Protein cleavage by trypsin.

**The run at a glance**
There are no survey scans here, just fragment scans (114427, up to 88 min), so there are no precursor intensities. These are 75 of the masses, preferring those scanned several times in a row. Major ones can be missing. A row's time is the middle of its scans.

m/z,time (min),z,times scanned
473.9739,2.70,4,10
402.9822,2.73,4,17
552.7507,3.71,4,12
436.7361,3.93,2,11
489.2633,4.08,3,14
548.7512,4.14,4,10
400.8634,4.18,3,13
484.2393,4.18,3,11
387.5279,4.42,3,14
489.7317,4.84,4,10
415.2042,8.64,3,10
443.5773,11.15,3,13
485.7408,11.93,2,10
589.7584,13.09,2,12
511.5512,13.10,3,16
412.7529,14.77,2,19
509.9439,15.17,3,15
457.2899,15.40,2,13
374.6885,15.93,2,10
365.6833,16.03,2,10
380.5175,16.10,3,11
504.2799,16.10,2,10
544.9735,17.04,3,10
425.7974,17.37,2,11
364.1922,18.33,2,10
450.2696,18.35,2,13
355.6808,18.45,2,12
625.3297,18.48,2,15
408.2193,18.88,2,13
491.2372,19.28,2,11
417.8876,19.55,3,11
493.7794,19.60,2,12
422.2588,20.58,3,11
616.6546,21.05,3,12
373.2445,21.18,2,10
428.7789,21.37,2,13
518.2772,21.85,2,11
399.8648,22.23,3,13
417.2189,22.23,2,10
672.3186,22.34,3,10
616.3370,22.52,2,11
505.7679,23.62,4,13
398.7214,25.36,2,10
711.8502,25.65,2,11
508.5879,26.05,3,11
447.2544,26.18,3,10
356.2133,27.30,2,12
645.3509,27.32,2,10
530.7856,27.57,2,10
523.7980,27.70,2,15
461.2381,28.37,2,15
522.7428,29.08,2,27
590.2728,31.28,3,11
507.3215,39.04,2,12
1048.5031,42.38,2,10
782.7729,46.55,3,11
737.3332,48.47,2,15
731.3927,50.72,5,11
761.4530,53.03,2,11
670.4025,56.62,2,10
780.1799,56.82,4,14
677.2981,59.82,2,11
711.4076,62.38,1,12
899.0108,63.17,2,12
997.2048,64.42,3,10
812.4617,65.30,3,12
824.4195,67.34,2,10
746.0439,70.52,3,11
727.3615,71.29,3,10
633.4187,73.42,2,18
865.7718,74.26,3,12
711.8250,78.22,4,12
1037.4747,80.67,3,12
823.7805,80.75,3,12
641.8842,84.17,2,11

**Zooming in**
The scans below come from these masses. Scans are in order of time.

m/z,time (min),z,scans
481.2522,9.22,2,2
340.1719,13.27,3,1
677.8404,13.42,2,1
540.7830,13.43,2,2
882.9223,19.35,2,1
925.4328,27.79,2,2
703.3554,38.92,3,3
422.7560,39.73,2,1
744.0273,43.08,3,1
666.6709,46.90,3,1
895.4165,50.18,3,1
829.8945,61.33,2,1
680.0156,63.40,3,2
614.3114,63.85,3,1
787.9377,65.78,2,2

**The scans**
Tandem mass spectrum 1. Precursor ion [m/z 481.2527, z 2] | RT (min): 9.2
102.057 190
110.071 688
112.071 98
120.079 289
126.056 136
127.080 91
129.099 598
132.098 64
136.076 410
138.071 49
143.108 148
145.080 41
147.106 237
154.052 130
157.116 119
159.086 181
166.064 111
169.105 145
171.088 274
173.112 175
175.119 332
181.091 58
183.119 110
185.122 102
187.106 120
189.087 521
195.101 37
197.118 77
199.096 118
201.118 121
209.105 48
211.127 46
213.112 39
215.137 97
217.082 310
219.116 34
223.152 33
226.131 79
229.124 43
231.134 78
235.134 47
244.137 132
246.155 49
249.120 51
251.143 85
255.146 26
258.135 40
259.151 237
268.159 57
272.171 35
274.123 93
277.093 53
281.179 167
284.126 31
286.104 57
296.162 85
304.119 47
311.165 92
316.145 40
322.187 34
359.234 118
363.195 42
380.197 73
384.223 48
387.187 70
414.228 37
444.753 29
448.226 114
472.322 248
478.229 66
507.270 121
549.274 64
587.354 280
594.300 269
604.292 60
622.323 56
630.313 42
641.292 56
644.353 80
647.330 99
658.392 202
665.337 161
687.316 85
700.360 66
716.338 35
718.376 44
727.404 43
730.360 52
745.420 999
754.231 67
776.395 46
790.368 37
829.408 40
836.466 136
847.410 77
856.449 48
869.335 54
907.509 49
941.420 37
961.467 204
Best candidate: SESADLIAR
Confidence in the match: 99%
Next best: -
Assigned peaks: 175.119 (y1), 189.087 (a2), 217.082 (b2), 246.155 (y2), 286.104 (b3-H2O), 304.119 (b3), 359.234 (y3), 387.187 (int SADL), 472.322 (y4), 587.354 (y5), 658.392 (y6), 716.338 (b7), 727.404 (y7-H2O), 745.420 (y7), 856.449 (y8-H2O)

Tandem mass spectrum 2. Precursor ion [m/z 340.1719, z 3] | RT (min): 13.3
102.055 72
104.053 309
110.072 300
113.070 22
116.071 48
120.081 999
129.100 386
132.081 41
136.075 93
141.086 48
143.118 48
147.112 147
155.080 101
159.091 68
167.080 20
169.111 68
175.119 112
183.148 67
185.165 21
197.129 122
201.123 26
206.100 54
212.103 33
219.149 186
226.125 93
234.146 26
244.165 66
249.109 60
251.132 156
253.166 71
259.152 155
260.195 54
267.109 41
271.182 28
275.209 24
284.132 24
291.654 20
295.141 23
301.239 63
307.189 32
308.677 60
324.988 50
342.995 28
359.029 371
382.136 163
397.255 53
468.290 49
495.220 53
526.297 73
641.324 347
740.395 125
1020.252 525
Best candidate: MFVDEHLK
Confidence in the match: 99%
Next best: -
Assigned peaks: 102.055 (imm E), 104.053 (imm M), 110.072 (imm H), 120.081 (imm F), 147.112 (y1), 260.195 (y2), 382.136 (int DEH), 397.255 (y3), 495.220 (int DEHL), 526.297 (y4), 641.324 (y5), 740.395 (y6)

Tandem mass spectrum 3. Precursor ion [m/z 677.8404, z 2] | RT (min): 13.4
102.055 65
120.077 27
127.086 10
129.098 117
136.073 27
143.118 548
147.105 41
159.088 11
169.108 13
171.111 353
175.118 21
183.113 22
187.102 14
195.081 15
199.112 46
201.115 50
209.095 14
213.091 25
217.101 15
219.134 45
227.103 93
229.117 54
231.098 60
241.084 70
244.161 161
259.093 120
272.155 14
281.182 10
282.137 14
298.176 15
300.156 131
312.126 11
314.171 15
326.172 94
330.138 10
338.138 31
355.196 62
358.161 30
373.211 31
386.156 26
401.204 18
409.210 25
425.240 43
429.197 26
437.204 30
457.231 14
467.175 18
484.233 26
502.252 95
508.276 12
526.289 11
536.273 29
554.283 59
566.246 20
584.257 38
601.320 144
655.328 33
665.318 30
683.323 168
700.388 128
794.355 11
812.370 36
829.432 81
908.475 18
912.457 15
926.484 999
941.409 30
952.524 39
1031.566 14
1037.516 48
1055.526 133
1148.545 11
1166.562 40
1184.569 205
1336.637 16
Best candidate: AVEEPEVVEEPK
Confidence in the match: 99%
Next best: -
Assigned peaks: 102.055 (imm E), 143.118 (a2), 171.111 (b2), 227.103 (int EP), 229.117 (int VE), 231.098 (int EE-CO), 241.084 (int EE-H2O), 259.093 (int EE), 300.156 (b3), 326.172 (int PEV), 355.196 (y3-H2O), 358.161 (int VEE), 373.211 (y3), 401.204 (a4), 425.240 (int PEVV), 429.197 (b4), 457.231 (int EVVE), 502.252 (y4), 554.283 (int PEVVE), 601.320 (y5), 683.323 (int PEVVEE), 700.388 (y6), 829.432 (y7), 908.475 (y8-H2O), 926.484 (y8), 1037.516 (y9-H2O), 1055.526 (y9), 1166.562 (y10-H2O), 1184.569 (y10)

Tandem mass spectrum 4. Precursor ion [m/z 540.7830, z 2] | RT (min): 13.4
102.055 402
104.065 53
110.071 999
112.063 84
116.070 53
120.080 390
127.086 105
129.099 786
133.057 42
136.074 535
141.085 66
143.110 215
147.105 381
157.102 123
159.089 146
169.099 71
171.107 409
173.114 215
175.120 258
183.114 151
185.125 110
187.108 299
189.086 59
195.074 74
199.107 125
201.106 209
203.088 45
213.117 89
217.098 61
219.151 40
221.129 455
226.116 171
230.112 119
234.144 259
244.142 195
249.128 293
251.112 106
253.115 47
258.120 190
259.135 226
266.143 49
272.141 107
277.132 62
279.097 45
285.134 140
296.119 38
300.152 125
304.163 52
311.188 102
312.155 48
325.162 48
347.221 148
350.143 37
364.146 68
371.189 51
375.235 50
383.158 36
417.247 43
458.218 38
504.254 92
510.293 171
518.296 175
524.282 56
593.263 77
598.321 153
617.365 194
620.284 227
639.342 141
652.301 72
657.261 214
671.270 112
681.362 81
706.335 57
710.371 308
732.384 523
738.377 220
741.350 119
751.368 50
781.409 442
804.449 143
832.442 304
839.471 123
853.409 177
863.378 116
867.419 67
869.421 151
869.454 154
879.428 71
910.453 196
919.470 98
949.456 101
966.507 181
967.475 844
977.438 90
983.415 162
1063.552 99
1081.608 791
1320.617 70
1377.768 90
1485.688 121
Best candidate: LGEAAEYISK
Confidence in the match: 99%
Next best: -
Assigned peaks: 102.055 (imm E), 136.074 (imm Y), 234.144 (y2), 300.152 (b3), 371.189 (b4), 510.293 (y4), 639.342 (y5), 710.371 (y6), 781.409 (y7), 910.453 (y8), 949.456 (y9-H2O), 967.475 (y9)

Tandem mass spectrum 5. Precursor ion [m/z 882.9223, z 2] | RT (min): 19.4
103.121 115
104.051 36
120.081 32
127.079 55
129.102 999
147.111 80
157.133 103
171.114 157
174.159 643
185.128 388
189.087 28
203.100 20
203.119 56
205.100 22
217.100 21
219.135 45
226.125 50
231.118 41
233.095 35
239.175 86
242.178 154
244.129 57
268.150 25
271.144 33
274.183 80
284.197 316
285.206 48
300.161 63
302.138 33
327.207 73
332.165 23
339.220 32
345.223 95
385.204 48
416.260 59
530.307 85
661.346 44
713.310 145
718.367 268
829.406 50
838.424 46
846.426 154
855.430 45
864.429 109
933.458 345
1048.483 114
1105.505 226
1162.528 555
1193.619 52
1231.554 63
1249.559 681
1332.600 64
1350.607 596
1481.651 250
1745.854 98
Best candidate: IAVMTSGGDSQGMNAAVR
Confidence in the match: 99%
Next best: -
Assigned peaks: 104.051 (imm M), 157.133 (a2), 171.114 (int AV), 185.128 (b2), 189.087 (int TS), 205.100 (int MT-CO), 231.118 (int VM), 233.095 (int MT), 284.197 (b3), 332.165 (int VMT), 345.223 (y3), 416.260 (y4), 530.307 (y5), 661.346 (y6), 718.367 (y7), 829.406 (y8-NH3), 846.426 (y8), 933.458 (y9), 1048.483 (y10), 1105.505 (y11), 1162.528 (y12), 1231.554 (y13-H2O), 1249.559 (y13), 1332.600 (y14-H2O), 1350.607 (y14), 1481.651 (y15)

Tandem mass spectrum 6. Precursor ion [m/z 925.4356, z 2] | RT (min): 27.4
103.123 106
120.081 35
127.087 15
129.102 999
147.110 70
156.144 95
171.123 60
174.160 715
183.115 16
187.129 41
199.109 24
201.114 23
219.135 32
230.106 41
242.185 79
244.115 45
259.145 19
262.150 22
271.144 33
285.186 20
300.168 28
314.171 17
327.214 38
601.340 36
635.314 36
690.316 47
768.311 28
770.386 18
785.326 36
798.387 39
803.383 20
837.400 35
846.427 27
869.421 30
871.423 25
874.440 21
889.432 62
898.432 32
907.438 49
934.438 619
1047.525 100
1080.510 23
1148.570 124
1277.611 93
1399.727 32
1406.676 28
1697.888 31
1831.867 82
Best candidate: ITDNEETLPFGQNESR
Confidence in the match: 99%
Next best: -
Assigned peaks: 120.081 (imm F), 262.150 (y2), 690.316 (y6), 785.326 (b7-H2O), 934.438 (y8), 1047.525 (y9), 1148.570 (y10), 1277.611 (y11)

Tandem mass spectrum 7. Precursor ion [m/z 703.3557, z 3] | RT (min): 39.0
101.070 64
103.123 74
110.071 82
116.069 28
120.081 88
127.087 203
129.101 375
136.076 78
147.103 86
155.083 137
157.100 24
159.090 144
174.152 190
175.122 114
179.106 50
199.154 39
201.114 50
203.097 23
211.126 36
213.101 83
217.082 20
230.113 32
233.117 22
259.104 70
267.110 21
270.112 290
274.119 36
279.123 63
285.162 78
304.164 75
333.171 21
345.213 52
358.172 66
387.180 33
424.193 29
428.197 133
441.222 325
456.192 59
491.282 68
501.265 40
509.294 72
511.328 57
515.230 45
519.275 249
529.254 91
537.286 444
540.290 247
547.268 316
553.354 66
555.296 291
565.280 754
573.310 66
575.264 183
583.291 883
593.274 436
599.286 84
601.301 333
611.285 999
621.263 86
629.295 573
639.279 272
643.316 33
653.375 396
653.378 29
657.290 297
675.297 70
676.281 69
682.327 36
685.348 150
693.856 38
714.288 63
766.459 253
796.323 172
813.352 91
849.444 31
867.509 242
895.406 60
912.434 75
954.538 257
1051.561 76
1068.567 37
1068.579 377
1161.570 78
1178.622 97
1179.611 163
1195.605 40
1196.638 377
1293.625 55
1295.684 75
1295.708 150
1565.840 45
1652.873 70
Best candidate: GPDWSGNVVQNSTILVHER
Confidence in the match: 99%
Next best: -
Assigned peaks: 101.070 (imm Q), 110.071 (imm H), 127.087 (a2), 155.083 (b2), 159.090 (imm W), 175.122 (y1), 259.104 (int SGN), 270.112 (b3), 304.164 (y2), 358.172 (int SGNV), 424.193 (y3-NH3), 428.197 (a4), 441.222 (y3), 456.192 (b4), 540.290 (y4), 653.375 (y5), 714.288 (b7), 766.459 (y6), 796.323 (b8-NH3), 813.352 (b8), 867.509 (y7), 895.406 (b9-NH3), 912.434 (b9), 954.538 (y8), 1051.561 (y9-NH3), 1068.579 (y9), 1178.622 (y10-H2O), 1179.611 (y10-NH3), 1196.638 (y10), 1295.708 (y11), 1565.840 (y14), 1652.873 (y15)

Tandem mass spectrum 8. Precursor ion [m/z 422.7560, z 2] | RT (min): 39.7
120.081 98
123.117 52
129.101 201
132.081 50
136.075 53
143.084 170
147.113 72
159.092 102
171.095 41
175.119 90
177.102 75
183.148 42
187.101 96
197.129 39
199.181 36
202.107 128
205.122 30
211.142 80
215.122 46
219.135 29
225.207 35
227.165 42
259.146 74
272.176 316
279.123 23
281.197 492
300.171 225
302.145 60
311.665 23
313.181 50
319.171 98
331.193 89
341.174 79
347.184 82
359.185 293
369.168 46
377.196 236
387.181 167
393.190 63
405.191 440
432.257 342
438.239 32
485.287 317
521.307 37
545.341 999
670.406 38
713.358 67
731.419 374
Best candidate: IWIISGR
Confidence in the match: 90%
Next best: -
Assigned peaks: 159.092 (imm W), 175.119 (y1), 272.176 (a2), 300.171 (b2), 302.145 (y3-NH3), 319.171 (y3), 432.257 (y4), 545.341 (y5), 731.419 (y6)

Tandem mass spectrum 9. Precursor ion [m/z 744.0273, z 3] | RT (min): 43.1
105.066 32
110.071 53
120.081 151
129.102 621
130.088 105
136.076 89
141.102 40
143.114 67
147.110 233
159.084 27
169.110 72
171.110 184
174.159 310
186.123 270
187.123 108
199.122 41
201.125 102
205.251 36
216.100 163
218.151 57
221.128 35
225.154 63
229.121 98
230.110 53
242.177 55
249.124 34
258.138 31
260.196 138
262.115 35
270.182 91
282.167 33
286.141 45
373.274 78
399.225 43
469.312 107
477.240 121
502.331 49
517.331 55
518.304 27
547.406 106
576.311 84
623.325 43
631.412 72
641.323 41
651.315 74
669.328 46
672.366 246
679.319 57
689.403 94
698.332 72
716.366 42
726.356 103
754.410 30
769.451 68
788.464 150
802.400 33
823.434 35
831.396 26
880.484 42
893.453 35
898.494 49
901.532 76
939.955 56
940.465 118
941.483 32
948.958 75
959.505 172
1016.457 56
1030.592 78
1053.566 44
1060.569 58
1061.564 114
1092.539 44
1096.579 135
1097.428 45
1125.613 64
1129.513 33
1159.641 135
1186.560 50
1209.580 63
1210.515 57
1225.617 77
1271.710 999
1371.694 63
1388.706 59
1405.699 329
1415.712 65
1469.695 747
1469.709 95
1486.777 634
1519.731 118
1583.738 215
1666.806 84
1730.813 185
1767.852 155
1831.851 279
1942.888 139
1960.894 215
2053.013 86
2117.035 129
Best candidate: LGVETFNPM(+15.99)EHGDDAVEILK
Confidence in the match: 99%
Next best: -
Assigned peaks: 110.071 (imm H), 120.081 (imm F), 129.102 (y1-H2O), 130.088 (y1-NH3), 147.110 (y1), 171.110 (b2), 260.196 (y2), 270.182 (b3), 286.141 (int GVE), 399.225 (b4), 502.331 (y4), 726.356 (y13-H2O^2), 769.451 (y7-H2O), 941.483 (y9-H2O), 959.505 (y9), 1096.579 (y10), 1225.617 (y11), 1405.699 (y13-CH4SO), 1469.695 (y13), 1519.731 (y14-CH4SO), 1583.738 (y14), 1666.806 (y15-CH4SO), 1730.813 (y15), 1767.852 (y16-CH4SO), 1831.851 (y16), 1942.888 (y17-H2O), 1960.894 (y17)
Probably mixed in: SQIEEIVLVGGSTR [z=2] - 477.240 (y5), 576.311 (y6), 788.464 (y8), 1030.592 (y10), 1125.613 (b11)

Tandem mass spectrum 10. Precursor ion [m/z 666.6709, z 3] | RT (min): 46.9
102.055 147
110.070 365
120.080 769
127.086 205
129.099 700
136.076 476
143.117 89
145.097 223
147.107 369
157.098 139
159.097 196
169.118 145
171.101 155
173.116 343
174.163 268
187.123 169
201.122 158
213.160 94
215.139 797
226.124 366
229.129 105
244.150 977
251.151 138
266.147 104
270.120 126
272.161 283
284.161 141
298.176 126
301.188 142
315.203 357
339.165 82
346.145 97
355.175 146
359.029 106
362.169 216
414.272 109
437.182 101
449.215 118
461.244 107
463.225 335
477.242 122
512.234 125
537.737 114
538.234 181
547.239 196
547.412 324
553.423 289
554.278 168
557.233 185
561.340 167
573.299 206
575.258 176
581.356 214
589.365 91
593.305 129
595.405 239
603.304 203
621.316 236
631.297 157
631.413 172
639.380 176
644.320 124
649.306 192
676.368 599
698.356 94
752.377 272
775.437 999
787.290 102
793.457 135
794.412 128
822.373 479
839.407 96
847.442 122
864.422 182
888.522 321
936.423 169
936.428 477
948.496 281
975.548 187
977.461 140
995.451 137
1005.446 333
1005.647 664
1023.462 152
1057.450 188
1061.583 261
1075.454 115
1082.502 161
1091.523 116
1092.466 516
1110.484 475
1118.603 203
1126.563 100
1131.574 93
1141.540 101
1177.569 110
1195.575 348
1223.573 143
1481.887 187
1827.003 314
Best candidate: YERPEFNSSIVDFVAPK
Confidence in the match: 99%
Next best: -
Assigned peaks: 102.055 (imm E), 120.080 (imm F), 136.076 (imm Y), 298.176 (y3-NH3), 315.203 (y3), 362.169 (int VDF), 414.272 (y4), 449.215 (b3), 461.244 (int VDFV), 512.234 (b8^2), 547.239 (b9-NH3^2), 561.340 (y5), 676.368 (y6), 775.437 (y7), 822.373 (b6), 888.522 (y8), 936.423 (b7), 975.548 (y9), 1005.446 (b8-H2O), 1023.462 (b8), 1092.466 (b9-H2O), 1110.484 (b9), 1195.575 (a10), 1223.573 (b10)

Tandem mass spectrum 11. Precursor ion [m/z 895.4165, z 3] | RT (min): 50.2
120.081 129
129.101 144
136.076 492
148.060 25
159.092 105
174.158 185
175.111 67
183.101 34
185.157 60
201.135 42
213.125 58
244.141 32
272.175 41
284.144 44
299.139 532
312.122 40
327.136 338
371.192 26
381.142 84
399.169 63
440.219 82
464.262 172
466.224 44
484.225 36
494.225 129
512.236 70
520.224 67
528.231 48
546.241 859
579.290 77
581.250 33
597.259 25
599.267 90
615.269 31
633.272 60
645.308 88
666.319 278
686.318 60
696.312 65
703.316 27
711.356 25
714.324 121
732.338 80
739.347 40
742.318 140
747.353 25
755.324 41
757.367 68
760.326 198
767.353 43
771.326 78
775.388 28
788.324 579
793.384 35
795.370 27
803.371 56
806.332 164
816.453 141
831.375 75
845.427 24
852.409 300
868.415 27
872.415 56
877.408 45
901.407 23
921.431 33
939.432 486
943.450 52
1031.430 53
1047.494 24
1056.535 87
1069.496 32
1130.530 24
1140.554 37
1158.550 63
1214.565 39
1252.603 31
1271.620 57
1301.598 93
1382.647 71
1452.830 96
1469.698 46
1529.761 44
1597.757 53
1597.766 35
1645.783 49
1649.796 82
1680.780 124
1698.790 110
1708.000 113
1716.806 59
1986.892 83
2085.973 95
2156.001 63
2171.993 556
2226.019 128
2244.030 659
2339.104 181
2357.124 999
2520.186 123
Best candidate: YYLASVRPETSDSQFSWSDFAAR selected as M+1
Confidence in the match: 99%
Next best: -
Assigned peaks: 120.081 (imm F), 136.076 (imm Y), 159.092 (imm W), 299.139 (a2), 327.136 (b2), 440.219 (b3), 464.262 (y4), 579.290 (y5), 599.267 (y10-NH3^2), 666.319 (y6), 852.409 (y7), 921.431 (y8-H2O), 939.432 (y8), 1214.565 (y10), 1301.598 (y11), 1382.647 (b12), 1469.698 (b13), 1597.757 (b14), 1986.892 (y17), 2085.973 (y18), 2156.001 (y19-NH3), 2226.019 (y20-H2O), 2244.030 (y20), 2339.104 (y21-H2O), 2357.124 (y21), 2520.186 (y22)

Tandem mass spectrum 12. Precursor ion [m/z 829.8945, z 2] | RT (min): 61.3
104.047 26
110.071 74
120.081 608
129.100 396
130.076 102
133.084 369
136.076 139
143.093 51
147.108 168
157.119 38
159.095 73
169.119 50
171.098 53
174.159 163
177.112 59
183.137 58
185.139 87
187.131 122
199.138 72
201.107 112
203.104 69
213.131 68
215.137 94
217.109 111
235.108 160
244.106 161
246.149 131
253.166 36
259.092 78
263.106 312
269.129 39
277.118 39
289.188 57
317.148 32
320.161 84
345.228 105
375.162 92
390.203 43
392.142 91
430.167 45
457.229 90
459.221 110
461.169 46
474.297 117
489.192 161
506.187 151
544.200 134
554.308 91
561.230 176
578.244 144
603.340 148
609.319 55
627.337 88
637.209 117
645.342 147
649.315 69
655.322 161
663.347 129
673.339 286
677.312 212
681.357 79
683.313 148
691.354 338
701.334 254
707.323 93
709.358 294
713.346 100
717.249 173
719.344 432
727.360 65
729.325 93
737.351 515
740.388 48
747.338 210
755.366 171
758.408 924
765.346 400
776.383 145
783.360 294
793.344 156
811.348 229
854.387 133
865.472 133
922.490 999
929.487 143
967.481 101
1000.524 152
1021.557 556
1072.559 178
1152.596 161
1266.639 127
Best candidate: FDENMVGYVEEVVK selected as M+1
Confidence in the match: 99%
Next best: -
Assigned peaks: 120.081 (imm F), 136.076 (imm Y), 235.108 (a2), 263.106 (b2), 320.161 (int VGY), 392.142 (b3), 457.229 (int VEEV), 474.297 (y4), 506.187 (b4), 603.340 (y5), 747.338 (y13-NH3^2), 865.472 (y7), 922.490 (y8), 1021.557 (y9), 1152.596 (y10), 1266.639 (y11)

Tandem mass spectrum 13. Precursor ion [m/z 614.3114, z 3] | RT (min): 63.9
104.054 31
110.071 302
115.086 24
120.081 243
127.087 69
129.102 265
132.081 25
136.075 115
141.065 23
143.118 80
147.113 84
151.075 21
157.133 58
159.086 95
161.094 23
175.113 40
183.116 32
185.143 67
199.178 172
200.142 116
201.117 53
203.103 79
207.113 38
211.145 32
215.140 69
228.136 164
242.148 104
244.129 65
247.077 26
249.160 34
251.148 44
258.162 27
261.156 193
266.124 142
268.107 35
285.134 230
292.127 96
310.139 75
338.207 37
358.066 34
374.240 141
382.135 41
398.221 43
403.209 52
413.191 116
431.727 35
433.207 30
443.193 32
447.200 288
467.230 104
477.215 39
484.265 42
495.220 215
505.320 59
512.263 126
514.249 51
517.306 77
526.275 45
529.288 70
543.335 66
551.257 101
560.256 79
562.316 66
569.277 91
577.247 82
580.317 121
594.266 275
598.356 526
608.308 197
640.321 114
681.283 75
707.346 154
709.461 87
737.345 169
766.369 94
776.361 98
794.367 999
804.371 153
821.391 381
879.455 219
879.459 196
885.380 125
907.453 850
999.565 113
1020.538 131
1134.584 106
Best candidate: not identified

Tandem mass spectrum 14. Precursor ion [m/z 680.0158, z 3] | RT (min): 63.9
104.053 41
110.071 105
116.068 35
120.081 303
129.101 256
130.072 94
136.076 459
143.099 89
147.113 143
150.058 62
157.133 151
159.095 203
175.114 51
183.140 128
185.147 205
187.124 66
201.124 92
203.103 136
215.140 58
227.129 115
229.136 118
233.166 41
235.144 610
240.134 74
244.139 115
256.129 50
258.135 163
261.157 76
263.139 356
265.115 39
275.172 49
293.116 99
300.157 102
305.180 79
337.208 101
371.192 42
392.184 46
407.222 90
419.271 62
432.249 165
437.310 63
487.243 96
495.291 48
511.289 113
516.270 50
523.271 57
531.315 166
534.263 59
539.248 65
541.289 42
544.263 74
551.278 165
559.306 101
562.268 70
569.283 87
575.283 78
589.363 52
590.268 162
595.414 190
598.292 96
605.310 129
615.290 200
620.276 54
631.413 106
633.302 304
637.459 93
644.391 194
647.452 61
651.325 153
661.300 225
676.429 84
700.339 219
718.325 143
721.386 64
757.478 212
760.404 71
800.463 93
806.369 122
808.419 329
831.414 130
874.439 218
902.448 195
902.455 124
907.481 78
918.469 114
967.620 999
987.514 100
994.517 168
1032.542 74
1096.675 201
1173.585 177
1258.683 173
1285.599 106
Best candidate: unassigned

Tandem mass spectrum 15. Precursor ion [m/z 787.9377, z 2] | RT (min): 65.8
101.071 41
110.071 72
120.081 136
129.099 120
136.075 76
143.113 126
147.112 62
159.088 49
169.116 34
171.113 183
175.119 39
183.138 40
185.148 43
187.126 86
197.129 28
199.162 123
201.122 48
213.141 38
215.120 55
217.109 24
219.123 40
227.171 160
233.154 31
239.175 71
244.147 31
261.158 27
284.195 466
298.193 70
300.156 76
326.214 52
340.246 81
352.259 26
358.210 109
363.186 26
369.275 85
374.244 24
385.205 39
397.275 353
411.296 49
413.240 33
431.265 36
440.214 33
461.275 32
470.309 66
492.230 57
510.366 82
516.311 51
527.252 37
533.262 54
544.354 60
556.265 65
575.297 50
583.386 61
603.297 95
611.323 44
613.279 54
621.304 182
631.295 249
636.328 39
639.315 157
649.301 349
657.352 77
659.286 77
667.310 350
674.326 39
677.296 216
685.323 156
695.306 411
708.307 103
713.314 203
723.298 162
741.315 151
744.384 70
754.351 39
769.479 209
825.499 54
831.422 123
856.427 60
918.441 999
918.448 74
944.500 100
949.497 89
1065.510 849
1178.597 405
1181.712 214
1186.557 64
Best candidate: AVILLFPLSEESEK
Confidence in the match: 99%
Next best: -
Assigned peaks: 120.081 (imm F), 147.112 (y1), 171.113 (b2), 284.195 (b3), 358.210 (int LFP), 363.186 (y3), 374.244 (int LLF), 397.275 (b4), 492.230 (y4), 510.366 (b5), 533.262 (y9^2), 708.307 (y6), 918.441 (y8), 1065.510 (y9), 1178.597 (y10)

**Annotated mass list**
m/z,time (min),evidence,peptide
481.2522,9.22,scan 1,SESADLIAR
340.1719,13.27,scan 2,MFVDEHLK
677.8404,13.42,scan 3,AVEEPEVVEEPK
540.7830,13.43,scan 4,LGEAAEYISK
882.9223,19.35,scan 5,IAVMTSGGDSQGMNAAVR
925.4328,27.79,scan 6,ITDNEETLPFGQNESR
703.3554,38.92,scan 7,GPDWSGNVVQNSTILVHER
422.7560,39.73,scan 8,IWIISGR
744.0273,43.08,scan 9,LGVETFNPM(+15.99)EHGDDAVEILK
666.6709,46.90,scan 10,YERPEFNSSIVDFVAPK
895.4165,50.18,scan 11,YYLASVRPETSDSQFSWSDFAAR selected as M+1
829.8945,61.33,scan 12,FDENMVGYVEEVVK selected as M+1
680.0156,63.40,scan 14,unknown
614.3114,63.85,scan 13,unknown
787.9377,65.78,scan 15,AVILLFPLSEESEK